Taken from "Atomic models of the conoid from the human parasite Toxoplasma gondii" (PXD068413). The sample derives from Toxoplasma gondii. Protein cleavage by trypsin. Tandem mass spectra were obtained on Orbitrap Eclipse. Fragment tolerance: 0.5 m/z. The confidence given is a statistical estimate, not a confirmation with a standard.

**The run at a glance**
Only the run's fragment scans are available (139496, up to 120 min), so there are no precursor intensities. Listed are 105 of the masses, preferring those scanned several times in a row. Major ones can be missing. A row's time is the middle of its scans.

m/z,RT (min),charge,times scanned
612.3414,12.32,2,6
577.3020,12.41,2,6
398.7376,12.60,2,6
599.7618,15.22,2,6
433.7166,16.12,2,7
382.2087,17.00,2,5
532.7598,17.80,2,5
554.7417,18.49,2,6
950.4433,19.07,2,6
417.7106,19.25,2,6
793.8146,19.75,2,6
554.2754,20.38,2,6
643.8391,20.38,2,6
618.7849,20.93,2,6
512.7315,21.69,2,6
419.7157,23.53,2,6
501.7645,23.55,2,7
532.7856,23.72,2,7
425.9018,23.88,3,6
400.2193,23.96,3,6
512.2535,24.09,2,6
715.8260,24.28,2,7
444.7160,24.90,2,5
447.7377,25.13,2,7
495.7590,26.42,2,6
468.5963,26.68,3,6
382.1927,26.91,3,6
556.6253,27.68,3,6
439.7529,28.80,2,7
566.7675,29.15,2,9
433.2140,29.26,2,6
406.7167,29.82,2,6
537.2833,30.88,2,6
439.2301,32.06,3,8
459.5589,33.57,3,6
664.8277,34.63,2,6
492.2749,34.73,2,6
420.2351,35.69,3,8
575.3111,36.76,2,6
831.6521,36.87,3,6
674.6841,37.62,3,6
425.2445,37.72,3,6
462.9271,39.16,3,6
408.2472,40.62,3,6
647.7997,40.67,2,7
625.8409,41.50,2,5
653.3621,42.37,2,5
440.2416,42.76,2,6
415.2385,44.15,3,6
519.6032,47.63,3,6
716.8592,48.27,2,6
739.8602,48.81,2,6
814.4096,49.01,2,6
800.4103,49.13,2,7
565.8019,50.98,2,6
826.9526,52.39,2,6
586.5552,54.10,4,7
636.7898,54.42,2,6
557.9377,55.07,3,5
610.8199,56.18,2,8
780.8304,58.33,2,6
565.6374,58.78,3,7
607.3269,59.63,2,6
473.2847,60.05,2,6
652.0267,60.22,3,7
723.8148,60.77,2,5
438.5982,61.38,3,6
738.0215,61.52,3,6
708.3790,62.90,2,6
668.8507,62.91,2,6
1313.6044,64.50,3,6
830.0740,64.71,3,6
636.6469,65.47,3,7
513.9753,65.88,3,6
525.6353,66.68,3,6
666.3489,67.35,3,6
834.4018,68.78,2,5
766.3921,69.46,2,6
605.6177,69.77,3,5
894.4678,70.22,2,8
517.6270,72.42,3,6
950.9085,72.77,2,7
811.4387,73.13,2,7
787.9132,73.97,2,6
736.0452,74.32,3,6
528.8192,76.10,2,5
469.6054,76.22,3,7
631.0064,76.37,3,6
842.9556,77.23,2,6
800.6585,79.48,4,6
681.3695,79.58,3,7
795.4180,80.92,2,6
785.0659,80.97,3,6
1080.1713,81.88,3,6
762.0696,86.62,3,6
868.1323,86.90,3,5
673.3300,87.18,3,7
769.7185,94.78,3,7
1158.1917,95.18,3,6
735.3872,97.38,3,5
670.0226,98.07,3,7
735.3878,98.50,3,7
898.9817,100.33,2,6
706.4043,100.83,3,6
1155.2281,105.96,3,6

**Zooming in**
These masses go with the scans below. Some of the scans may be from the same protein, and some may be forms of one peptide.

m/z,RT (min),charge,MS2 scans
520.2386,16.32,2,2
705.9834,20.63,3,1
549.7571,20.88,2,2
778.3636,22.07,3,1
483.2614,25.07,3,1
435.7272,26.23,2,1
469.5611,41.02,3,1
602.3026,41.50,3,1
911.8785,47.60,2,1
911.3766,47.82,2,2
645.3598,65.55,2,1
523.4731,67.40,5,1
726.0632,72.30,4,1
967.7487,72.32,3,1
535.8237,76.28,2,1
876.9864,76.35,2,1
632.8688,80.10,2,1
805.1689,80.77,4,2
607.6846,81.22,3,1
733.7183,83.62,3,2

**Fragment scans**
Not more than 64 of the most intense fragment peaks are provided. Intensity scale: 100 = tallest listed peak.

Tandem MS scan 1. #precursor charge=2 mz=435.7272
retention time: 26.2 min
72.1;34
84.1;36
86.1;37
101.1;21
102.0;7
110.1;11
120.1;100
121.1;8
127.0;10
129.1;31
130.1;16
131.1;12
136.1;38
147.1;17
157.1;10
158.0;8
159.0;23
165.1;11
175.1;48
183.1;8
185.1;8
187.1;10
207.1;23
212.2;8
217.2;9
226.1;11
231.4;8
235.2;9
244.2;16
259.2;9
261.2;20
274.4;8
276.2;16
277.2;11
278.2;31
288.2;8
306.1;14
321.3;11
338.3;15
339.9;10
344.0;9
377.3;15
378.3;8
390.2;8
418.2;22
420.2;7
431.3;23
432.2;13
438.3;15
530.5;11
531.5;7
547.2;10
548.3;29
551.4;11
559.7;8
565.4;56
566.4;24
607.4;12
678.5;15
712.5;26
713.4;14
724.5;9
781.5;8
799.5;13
Interpretation: ASFQVYR
Assignment confidence: confident
Source protein: Dolichyl-diphosphooligosaccharide--protein glycosyltransferase subunit 1 (TGME49_202572, S8GNS1)
Interpreted peaks:
immonium V 72.1
immonium F 120.1
immonium Y 136.1
y1-H2O 157.1
b2 159.0
y1 175.1
a3 278.2
b3-H2O 288.2
b3 306.1
y2 338.3
y3-NH3 420.2
y4-NH3 548.3
y4 565.4
y4 iso1 566.4
y5 712.5
y5 iso1 713.4
y6-H2O 781.5
y6 799.5

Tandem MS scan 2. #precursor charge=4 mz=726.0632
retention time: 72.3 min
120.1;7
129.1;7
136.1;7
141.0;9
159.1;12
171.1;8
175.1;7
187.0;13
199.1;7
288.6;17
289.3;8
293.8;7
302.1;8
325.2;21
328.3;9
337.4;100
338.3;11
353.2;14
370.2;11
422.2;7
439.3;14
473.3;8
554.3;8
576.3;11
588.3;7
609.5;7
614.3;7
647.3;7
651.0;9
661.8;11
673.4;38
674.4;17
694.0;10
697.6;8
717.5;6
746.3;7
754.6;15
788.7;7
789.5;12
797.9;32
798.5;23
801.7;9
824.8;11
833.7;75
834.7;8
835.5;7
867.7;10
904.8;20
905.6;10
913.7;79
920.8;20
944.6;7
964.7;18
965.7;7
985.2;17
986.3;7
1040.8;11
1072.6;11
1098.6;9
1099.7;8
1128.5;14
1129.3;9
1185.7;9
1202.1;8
Interpretation: GEDPTFGTQEGDDYYKYFDPHYTR
Assignment confidence: confident
Source protein: Uncharacterized protein (TGRH88_004730, A0A7J6KFG5)
Interpreted peaks:
immonium F 120.1
immonium Y 136.1
a2 159.1
y1 175.1
b2 187.0
b3 302.1
y5^2+ 337.4
y3-NH3 422.2
y3 439.3
y4 576.3
b6 647.3
y5 673.4
y5 iso1 674.4
y19^3+ 801.7
y21^3+ 867.7
y14^2+ 920.8
y15^2+ 985.2
y8 1098.6
y18^2+ 1128.5

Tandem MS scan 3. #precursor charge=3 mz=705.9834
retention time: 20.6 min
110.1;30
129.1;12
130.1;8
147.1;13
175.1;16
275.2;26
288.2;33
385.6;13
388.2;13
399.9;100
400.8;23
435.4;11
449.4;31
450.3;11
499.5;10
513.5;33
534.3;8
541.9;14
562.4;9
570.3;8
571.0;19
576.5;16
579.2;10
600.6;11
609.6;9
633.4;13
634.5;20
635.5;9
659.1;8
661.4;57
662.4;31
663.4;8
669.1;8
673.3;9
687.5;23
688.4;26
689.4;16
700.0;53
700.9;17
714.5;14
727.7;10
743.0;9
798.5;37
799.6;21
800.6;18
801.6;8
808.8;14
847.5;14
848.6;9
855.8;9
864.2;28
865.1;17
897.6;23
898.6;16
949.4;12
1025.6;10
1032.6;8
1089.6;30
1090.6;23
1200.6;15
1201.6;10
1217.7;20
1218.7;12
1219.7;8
Interpretation: unassigned

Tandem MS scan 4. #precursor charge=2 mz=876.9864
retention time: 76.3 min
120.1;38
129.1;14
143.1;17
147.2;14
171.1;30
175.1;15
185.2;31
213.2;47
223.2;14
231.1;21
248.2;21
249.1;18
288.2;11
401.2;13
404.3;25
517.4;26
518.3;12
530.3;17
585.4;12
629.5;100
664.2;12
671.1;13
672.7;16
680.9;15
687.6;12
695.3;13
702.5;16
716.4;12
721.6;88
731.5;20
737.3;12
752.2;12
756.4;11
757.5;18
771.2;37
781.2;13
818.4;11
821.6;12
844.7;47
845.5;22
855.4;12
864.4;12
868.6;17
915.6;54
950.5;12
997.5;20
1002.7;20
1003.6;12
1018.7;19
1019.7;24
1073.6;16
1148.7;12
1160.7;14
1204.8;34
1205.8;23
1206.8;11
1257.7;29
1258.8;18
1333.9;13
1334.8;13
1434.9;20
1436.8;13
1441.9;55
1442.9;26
Interpretation: IVVPSPSASPAFASPLGR
Assignment confidence: confident
Source protein: Acyltransferase domain-containing protein (TGME49_270910, S8G9N0)
Interpreted peaks:
immonium F 120.1
y1 175.1
a2 185.2
b2 213.2
y13^2+ 629.5
y15^2+ 721.6
y16^2+ 771.2
y9 915.6
y10 1002.7
y10 iso1 1003.6
y11 1073.6
y12 1160.7
y13 1257.7
y13 iso1 1258.8
y15 1441.9
y15 iso1 1442.9

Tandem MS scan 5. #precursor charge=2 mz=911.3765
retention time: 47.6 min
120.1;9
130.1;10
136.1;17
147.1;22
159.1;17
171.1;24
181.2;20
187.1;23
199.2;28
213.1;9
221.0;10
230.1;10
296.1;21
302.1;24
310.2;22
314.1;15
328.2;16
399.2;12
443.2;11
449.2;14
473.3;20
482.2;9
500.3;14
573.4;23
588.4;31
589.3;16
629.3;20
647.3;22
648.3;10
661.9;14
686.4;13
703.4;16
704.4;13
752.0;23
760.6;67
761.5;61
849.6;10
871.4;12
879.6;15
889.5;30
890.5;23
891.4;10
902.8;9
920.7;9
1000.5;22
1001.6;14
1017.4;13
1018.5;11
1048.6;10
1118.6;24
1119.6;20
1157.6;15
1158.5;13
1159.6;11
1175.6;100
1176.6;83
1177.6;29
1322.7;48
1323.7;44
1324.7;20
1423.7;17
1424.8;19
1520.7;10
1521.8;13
Against scan 2, this peptide measures about 1079.49 Da lighter. Shared peaks include scan 2's b2, b3 and b6.
Interpretation: GEDPTFGTQEGDDYYK
Assignment confidence: confident
Source protein: Uncharacterized protein (TGRH88_004730, A0A7J6KFG5)
Interpreted peaks:
immonium F 120.1
y1-NH3 130.1
immonium Y 136.1
y1 147.1
a2 159.1
b2 187.1
b3 302.1
y2 310.2
b4 399.2
y3 473.3
b5-H2O 482.2
b5 500.3
y4 588.4
y4 iso1 589.3
b6-H2O 629.3
b6 647.3
b6 iso1 648.3
y11^2+ 661.9
b7-H2O or y5-NH3 686.4
y5 703.4
b7 704.4
y6 760.6
y7-H2O 871.4
y7 889.5
y8-NH3 1000.5
y8-NH3 iso1 1001.6
y8 1017.4
y8 iso1 1018.5
y9 1118.6
y10-H2O 1157.6
y10 1175.6
y10 iso1 1176.6
y11 1322.7
y11 iso1 1323.7
y12 1423.7
y12 iso1 1424.8
y13 1520.7

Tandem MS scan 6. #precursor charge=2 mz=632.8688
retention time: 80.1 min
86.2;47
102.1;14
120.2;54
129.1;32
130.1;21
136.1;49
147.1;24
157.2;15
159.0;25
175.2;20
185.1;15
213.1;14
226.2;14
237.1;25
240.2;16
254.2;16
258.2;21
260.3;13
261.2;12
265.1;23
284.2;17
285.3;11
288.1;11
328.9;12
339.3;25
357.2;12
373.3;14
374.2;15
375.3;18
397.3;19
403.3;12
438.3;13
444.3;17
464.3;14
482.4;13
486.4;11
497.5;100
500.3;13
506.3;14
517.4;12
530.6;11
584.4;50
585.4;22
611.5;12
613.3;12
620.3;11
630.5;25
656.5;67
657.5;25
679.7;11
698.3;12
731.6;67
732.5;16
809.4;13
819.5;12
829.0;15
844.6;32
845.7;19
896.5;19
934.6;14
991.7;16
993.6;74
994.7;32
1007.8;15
Interpretation: unknown

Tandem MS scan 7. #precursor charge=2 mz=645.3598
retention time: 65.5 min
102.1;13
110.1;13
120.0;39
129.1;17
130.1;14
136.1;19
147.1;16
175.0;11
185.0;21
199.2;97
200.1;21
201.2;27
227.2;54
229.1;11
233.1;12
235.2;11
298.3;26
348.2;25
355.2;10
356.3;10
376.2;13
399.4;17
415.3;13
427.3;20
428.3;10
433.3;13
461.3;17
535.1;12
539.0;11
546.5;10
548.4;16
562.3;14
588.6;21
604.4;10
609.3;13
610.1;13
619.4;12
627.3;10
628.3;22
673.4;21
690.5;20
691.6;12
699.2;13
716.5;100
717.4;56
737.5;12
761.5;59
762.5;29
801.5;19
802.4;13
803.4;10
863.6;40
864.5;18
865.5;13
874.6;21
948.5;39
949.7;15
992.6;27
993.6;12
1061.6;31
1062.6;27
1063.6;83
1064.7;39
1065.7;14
Interpretation: LLAEFPASLSNK
Assignment confidence: confident
Source protein: Transmembrane protein (TGME49_289960, S8F036)
Interpreted peaks:
immonium F 120.0
y1-H2O 129.1
y1 147.1
a2 199.2
b2 227.2
b3 298.3
y3 348.2
a4 399.4
b4 427.3
y4 461.3
a5 546.5
y5 548.4
y6 619.4
y7 716.5
y7 iso1 717.4
y8 863.6
y8 iso1 864.5
y9 992.6
y9 iso1 993.6
y10 1063.6
y10 iso1 1064.7

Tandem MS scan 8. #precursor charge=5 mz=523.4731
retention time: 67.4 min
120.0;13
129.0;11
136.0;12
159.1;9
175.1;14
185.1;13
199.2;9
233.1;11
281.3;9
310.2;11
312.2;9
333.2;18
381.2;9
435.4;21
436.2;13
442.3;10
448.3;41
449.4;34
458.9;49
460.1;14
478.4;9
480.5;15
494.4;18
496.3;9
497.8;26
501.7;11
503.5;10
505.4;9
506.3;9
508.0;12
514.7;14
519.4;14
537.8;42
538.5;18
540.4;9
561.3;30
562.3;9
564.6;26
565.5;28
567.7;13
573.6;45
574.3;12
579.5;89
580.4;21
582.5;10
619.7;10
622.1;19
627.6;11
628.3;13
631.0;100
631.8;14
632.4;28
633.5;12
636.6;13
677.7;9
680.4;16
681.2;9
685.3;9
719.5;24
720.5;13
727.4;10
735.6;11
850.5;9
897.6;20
Interpretation: SPDLHHPLPYPVDASAC[Carbamidomethyl]GLAALRR
Assignment confidence: confident
Source protein: Dolichyl-diphosphooligosaccharide--protein glycosyltransferase subunit 1 (TGME49_202572, S8GNS1)
Interpreted peaks:
immonium Y 136.0
y1 175.1
b2 185.1
y8^2+ 458.9
y9^2+ 494.4
b9^2+ 497.8
y10^2+ 537.8
y11^2+ 573.6
b10^2+ 579.5
y12^2+ 631.0
b12^2+ 677.7
y13^2+ 680.4
b8 897.6

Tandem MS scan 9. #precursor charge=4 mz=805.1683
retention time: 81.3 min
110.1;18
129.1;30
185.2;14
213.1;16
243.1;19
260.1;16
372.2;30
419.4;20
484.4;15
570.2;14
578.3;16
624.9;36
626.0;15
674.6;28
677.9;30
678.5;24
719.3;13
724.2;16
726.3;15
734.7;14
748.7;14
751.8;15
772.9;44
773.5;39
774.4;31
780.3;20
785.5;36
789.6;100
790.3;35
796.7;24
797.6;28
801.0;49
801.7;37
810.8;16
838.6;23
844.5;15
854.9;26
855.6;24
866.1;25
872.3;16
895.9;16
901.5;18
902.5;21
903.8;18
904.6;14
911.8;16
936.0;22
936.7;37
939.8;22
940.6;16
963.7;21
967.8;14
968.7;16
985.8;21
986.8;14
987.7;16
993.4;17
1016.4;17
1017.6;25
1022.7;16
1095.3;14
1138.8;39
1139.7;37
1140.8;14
Interpretation: KLEQQVEQQHVVIDM[Oxidation]LEHDLTTANAALK
Assignment confidence: confident
Source protein: Uncharacterized protein (TGRH88_004730, A0A7J6KFG5)
Interpreted peaks:
immonium H 110.1
y2 260.1
b10^2+ 624.9
b11^2+ 674.6
b12^2+ 724.2
b18^3+ 734.7
y14^2+ or b19^3+ 772.9
y8 789.6
precursor-H2O^4+ 801.0
b20^3+ 810.8
b21^3+ 844.5
b7 855.6
y9 or b15-H2O^2+ 902.5
b15^2+ 911.8
y17^2+ 936.0
b24^3+ 939.8
y18^2+ 985.8
y10 1017.6

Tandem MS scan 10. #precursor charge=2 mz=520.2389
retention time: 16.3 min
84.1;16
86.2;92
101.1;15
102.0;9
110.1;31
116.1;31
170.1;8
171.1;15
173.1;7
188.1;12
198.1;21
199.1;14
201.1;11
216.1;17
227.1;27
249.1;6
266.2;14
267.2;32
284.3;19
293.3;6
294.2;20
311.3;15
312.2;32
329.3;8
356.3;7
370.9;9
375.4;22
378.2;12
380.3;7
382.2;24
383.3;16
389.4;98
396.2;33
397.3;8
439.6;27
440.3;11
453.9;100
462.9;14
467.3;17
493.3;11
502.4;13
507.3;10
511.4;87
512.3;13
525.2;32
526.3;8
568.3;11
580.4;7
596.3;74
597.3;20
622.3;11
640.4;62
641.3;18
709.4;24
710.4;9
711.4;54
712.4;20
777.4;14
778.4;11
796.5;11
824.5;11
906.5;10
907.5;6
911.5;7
Interpretation: unknown

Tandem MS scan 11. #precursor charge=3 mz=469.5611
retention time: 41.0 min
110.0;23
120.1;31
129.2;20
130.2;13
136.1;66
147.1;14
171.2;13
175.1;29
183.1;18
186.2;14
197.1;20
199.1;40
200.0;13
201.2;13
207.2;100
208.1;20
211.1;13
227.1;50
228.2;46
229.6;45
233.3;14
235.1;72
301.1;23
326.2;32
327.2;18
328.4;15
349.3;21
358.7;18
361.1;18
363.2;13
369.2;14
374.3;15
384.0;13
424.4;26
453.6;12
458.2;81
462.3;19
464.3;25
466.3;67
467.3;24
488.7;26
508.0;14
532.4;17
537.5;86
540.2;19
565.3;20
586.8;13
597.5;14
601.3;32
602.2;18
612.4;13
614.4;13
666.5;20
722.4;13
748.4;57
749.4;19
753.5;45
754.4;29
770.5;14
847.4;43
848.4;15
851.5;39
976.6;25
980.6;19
Interpretation: AYVPEVFHDSSR
Assignment confidence: confident
Source protein: AMP-dependent synthetase/ligase domain-containing protein (TGRH88_034560, A0A7J6K787)
Interpreted peaks:
immonium H 110.0
immonium F 120.1
immonium Y 136.1
y1 or y3^2+ 175.1
a2 207.2
b2 235.1
y8^3+ 326.2
y3 349.3
y7^2+ 424.4
y4 464.3
y8^2+ 488.7
a5 532.4
y9^2+ 537.5
y10^2+ 586.8
y5 601.3
y6 748.4
y6 iso1 749.4
y7 847.4
y7 iso1 848.4
y8 976.6

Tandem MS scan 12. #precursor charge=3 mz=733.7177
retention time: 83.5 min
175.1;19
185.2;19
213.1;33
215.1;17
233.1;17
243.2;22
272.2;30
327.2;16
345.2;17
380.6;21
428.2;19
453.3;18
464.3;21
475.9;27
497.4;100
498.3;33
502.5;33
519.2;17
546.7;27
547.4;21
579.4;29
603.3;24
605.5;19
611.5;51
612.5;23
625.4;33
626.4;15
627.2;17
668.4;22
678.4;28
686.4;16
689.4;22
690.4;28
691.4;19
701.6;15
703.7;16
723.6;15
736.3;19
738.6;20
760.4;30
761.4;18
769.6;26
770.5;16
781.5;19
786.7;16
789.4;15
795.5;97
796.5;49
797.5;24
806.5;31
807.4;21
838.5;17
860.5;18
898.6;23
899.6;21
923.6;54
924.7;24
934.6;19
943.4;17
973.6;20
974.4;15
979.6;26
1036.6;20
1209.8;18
Interpretation: LEGSYDAITAAALQGIQPGAPR
Assignment confidence: fairly confident
Source protein: Dolichyl-diphosphooligosaccharide--protein glycosyltransferase subunit 1 (TGME49_202572, S8GNS1)
Interpreted peaks:
y1 175.1
a2 215.1
b2 243.2
y2 272.2
y5 497.4
y5 iso1 498.3
b11^2+ 546.7
y6 625.4
y6 iso1 626.4
b7 736.3
y7 738.6
y8 795.5
y8 iso1 796.5
y9 923.6
y9 iso1 924.7
y10 1036.6

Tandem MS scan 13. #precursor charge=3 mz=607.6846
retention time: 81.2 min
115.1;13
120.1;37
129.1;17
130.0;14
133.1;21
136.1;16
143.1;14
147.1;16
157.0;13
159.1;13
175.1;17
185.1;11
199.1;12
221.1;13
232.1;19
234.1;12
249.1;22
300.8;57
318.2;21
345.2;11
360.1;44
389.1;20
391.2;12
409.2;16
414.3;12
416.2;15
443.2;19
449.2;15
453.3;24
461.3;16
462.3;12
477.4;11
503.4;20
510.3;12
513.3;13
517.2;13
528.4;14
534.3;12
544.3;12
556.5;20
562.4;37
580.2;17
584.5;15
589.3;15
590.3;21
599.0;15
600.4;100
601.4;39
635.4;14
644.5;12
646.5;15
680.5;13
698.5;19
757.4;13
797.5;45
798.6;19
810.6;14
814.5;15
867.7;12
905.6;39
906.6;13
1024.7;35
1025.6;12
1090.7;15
Interpretation: AAAAYLHVPLTLPSALGR
Assignment confidence: confident
Source protein: AMP-dependent synthetase/ligase domain-containing protein (TGRH88_034560, A0A7J6K787)
Interpreted peaks:
a2 115.1
immonium Y 136.1
b2 143.1
y1 175.1
y2 232.1
y6^2+ 300.8
y3 345.2
y4 416.2
y5 503.4
y14^3+ or y10^2+ 513.3
y11^2+ 562.4
y6 600.4
y6 iso1 601.4
b7-H2O 680.5
b7 698.5
b8 797.5
b8 iso1 798.6
y8 814.5
y10 1024.7
y10 iso1 1025.6
b11-H2O 1090.7

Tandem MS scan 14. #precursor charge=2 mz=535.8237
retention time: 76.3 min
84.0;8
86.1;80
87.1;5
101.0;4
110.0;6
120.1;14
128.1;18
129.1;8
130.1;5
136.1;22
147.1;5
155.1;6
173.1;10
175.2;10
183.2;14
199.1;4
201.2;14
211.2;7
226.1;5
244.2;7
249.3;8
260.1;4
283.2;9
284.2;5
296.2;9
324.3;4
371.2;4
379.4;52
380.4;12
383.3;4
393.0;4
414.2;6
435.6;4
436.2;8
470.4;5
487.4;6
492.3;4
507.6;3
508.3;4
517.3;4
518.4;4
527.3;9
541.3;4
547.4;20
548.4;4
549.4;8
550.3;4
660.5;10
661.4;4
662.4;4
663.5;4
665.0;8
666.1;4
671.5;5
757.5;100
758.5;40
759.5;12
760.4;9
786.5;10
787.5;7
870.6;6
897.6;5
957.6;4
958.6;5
Interpretation: LSIPIC[Carbamidomethyl]VLR
Assignment confidence: fairly confident
Source protein: AMP-dependent synthetase/ligase domain-containing protein (TGRH88_034560, A0A7J6K787)
Interpreted peaks:
a2 173.1
y1 175.2
b2-H2O 183.2
b2 201.2
b3-H2O 296.2
y6^2+ 379.4
a4 383.3
y4 547.4
y4 iso1 548.4
y5 660.5
y5 iso1 661.4
y6 757.5
y6 iso1 758.5
y7 870.6
y8 957.6

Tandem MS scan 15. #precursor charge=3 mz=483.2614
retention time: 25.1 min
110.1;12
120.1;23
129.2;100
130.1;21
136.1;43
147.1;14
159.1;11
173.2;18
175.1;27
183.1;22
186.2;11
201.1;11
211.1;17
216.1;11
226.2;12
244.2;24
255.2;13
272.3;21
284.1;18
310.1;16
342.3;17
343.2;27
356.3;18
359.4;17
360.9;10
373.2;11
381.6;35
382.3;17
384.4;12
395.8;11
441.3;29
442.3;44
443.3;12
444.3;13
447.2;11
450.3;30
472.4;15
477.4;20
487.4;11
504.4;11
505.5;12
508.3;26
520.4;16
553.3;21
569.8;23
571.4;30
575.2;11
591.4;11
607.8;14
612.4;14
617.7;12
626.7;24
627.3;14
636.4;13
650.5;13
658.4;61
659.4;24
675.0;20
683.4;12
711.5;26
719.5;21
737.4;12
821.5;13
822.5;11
Interpretation: SKKPWYSEVAPR
Assignment confidence: confident
Source protein: Uncharacterized protein (TGRH88_004730, A0A7J6KFG5)
Interpreted peaks:
immonium Y 136.1
immonium W 159.1
y1 175.1
b2 216.1
y2-NH3 255.2
y2 272.3
y3 343.2
b6^2+ 395.8
b4 441.3
y4 442.3
y4 iso1 443.3
y5 571.4
b5 627.3
y6 658.4
y6 iso1 659.4
y7 821.5

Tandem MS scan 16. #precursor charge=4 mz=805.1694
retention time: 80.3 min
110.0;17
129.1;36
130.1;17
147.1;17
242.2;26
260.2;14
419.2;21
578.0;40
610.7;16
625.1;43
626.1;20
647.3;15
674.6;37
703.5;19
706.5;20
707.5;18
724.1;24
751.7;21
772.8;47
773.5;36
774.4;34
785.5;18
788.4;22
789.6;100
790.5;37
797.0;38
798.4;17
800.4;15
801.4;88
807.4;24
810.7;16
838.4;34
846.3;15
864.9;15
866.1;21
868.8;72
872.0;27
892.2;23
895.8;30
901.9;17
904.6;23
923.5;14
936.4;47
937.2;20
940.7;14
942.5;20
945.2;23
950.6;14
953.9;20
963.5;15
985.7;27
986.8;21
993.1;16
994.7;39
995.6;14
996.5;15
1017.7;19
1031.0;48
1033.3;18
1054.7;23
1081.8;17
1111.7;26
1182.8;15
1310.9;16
Same precursor as scan 9. Recurring here: scan 9's b11^2+, b12^2+, b20^3+, y2, y8, y10, y17^2+ and y18^2+.
Interpretation: KLEQQVEQQHVVIDM[Oxidation]LEHDLTTANAALK
Assignment confidence: confident
Source protein: Uncharacterized protein (TGRH88_004730, A0A7J6KFG5)
Interpreted peaks:
immonium H 110.0
y1-H2O 129.1
y1 147.1
b2 or y2-H2O 242.2
y2 260.2
y11^2+ 578.0
b10^2+ 625.1
b11^2+ 674.6
y19^3+ 703.5
b12^2+ 724.1
y14^2+ 772.8
y8 789.6
y8 iso1 790.5
b20^3+ 810.7
b14^2+ 838.4
y23^3+ 864.9
y17^2+ 936.4
b25^3+ 963.5
y18^2+ 985.7
y26^3+ 993.1
y10 1017.7
y27^3+ 1031.0
b9 1111.7

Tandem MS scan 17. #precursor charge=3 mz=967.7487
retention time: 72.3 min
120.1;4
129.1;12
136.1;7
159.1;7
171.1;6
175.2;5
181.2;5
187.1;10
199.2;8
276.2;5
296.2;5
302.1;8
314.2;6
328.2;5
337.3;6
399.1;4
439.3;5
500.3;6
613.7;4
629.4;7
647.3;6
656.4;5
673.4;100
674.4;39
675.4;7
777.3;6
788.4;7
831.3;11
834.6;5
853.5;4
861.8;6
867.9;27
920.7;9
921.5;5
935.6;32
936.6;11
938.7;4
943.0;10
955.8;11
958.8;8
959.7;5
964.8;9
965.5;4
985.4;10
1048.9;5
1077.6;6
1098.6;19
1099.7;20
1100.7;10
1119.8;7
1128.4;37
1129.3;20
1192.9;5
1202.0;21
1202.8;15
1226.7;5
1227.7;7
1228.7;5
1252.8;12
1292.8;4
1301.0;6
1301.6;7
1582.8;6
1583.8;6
Same neutral mass as scan 2, in a different charge state and at about the same time. Recurring here: that scan's y3, y5, y5^2+, y8, y14^2+, y15^2+, y18^2+ and y21^3+.
Interpretation: GEDPTFGTQEGDDYYKYFDPHYTR
Assignment confidence: confident
Source protein: Uncharacterized protein (TGRH88_004730, A0A7J6KFG5)
Interpreted peaks:
immonium F 120.1
immonium Y 136.1
a2 159.1
y1 175.2
b2 187.1
y2 276.2
b3 302.1
y5^2+ 337.3
b4 399.1
y3 439.3
b5 500.3
b6-H2O 629.4
b6 647.3
y5-NH3 656.4
y5 673.4
y5 iso1 674.4
y6 788.4
y12^2+ 834.6
y21^3+ 867.9
y14^2+ 920.7
y7 935.6
y7 iso1 936.6
y23-H2O^3+ 943.0
y15^2+ 985.4
y8 1098.6
y17^2+ 1099.7
y18^2+ 1128.4
y19^2+ 1202.0
y9 1226.7

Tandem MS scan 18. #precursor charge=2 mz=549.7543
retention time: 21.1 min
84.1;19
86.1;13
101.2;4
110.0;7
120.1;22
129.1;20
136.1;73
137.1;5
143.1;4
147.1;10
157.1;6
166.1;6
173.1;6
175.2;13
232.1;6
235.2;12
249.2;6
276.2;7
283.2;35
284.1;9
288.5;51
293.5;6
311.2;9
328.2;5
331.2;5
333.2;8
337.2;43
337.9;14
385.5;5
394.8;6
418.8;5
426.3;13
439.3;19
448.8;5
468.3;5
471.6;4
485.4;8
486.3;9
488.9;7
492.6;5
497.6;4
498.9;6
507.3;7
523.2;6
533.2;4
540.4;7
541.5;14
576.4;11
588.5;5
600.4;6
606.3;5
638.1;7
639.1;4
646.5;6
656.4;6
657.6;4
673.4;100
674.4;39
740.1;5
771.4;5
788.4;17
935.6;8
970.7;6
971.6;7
Relative to scan 2, this peptide measures about 1802.73 Da lighter. The peaks in common include that scan's y1, y3, y4, y5 and y5^2+.
Interpretation: YFDPHYTR
Assignment confidence: confident
Source protein: Uncharacterized protein (TGRH88_004730, A0A7J6KFG5)
Interpreted peaks:
immonium F 120.1
y1-H2O 157.1
y1 175.2
y2 276.2
a2 283.2
y4^2+ 288.5
b2 311.2
y5^2+ 337.2
y6^2+ 394.8
b3 426.3
y3 439.3
y7^2+ 468.3
b4 523.2
y4 576.4
y5-NH3 656.4
y5 673.4
y5 iso1 674.4
y6-NH3 771.4
y6 788.4
y7 935.6

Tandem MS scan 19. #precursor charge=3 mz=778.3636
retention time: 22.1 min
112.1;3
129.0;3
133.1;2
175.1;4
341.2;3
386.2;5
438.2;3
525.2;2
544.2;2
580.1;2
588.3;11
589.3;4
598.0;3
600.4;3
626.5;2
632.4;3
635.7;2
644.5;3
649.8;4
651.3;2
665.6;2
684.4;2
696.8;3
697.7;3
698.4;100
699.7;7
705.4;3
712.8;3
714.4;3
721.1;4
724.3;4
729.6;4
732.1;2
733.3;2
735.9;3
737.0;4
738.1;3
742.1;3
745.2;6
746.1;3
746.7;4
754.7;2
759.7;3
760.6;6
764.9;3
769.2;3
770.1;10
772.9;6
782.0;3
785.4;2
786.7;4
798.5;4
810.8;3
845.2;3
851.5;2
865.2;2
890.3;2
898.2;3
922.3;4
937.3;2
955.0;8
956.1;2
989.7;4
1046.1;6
Interpretation: not identified

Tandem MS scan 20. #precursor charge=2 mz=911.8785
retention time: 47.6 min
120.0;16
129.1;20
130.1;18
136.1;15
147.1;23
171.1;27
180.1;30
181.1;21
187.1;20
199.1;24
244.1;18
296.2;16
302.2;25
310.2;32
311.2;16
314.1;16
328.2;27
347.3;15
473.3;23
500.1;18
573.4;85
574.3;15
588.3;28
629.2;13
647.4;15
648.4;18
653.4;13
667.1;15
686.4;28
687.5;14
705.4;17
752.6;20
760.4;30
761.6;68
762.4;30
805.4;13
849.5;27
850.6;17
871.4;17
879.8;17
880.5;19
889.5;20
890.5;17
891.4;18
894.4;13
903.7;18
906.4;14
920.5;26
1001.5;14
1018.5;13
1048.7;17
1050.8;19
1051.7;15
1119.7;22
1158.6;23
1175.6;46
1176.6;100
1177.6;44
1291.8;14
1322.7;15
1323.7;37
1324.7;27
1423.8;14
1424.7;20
Interpretation: GEDPTFGTQEGDDYYK selected as M+1
Assignment confidence: fairly confident
Source protein: Uncharacterized protein (TGRH88_004730, A0A7J6KFG5)
Interpreted peaks:
immonium F 120.0
y1-H2O 129.1
immonium Y 136.1
y1 147.1
b2 187.1
b3 302.2
y2 310.2
y3 473.3
b5 500.1
y4 588.3
b6 647.4
b7-H2O 686.4
b7-H2O iso1 687.5
y6 760.4
b8 805.4
y7-H2O 871.4
y7 889.5
y10 1175.6
y11 1322.7
y12 1423.8

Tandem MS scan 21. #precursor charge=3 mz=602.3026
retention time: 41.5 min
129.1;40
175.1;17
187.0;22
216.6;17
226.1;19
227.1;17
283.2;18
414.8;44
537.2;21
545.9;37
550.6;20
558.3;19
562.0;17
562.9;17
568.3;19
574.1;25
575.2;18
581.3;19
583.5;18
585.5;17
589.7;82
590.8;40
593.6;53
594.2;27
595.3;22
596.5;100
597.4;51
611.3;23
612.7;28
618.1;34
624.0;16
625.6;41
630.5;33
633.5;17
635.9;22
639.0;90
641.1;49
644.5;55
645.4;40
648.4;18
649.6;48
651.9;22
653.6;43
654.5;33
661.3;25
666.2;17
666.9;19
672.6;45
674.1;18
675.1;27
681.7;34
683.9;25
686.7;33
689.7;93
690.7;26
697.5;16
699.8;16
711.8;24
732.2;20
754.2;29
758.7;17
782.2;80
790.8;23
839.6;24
Interpretation: QNGQTVSFDAISERPR
Assignment confidence: confident
Source protein: Dolichyl-diphosphooligosaccharide--protein glycosyltransferase subunit 1 (TGME49_202572, S8GNS1)
Interpreted peaks:
y1 175.1
b2-NH3 226.1
y7^2+ 414.8
y9^2+ 545.9
b11^2+ 581.3
y10^2+ 589.7
precursor-H2O^3+ 596.5
b6-NH3 611.3
y11^2+ 639.0
y5 644.5
y12^2+ or b13^2+ 689.7
y14^2+ 782.2

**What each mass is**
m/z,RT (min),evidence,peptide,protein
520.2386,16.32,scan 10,unlabelled,-
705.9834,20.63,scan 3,unlabelled,-
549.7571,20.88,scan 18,YFDPHYTR,Uncharacterized protein (A0A7J6KFG5)
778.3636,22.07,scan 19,unlabelled,-
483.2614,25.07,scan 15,SKKPWYSEVAPR,Uncharacterized protein (A0A7J6KFG5)
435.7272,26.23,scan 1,ASFQVYR,Dolichyl-diphosphooligosaccharide--protein glycosyltransferase subunit 1 (S8GNS1)
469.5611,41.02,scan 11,AYVPEVFHDSSR,AMP-dependent synthetase/ligase domain-containing protein (A0A7J6K787)
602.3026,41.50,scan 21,QNGQTVSFDAISERPR,Dolichyl-diphosphooligosaccharide--protein glycosyltransferase subunit 1 (S8GNS1)
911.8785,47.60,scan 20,GEDPTFGTQEGDDYYK selected as M+1,Uncharacterized protein (A0A7J6KFG5)
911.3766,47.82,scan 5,GEDPTFGTQEGDDYYK,Uncharacterized protein (A0A7J6KFG5)
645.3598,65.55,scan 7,LLAEFPASLSNK,Transmembrane protein (S8F036)
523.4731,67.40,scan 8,SPDLHHPLPYPVDASAC[Carbamidomethyl]GLAALRR,Dolichyl-diphosphooligosaccharide--protein glycosyltransferase subunit 1 (S8GNS1)
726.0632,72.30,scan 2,GEDPTFGTQEGDDYYKYFDPHYTR,Uncharacterized protein (A0A7J6KFG5)
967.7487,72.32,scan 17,GEDPTFGTQEGDDYYKYFDPHYTR,Uncharacterized protein (A0A7J6KFG5)
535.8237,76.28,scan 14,LSIPIC[Carbamidomethyl]VLR,AMP-dependent synthetase/ligase domain-containing protein (A0A7J6K787)
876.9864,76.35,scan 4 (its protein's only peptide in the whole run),IVVPSPSASPAFASPLGR,Acyltransferase domain-containing protein (S8G9N0) (rests on one peptide)
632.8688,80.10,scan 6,unlabelled,-
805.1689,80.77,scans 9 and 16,KLEQQVEQQHVVIDM[Oxidation]LEHDLTTANAALK,Uncharacterized protein (A0A7J6KFG5)
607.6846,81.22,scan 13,AAAAYLHVPLTLPSALGR,AMP-dependent synthetase/ligase domain-containing protein (A0A7J6K787)
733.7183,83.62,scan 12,LEGSYDAITAAALQGIQPGAPR,Dolichyl-diphosphooligosaccharide--protein glycosyltransferase subunit 1 (S8GNS1)

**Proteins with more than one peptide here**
- Scans 1, 8, 12 and 21: 4 peptides of Dolichyl-diphosphooligosaccharide--protein glycosyltransferase subunit 1 (TGME49_202572, S8GNS1). These scans cover residues 205-228, 317-332, 551-572 and 886-892 of its 959 residues.
- Scans 2, 5, 9, 15, 16, 17, 18 and 20: 5 peptides of Uncharacterized protein (TGRH88_004730, A0A7J6KFG5). These scans cover residues 684-719 and 794-821 of its 924 residues.
- Scans 11, 13 and 14: 3 peptides of AMP-dependent synthetase/ligase domain-containing protein (TGRH88_034560, A0A7J6K787). These scans cover residues 142-159, 334-342 and 378-389 of its 953 residues.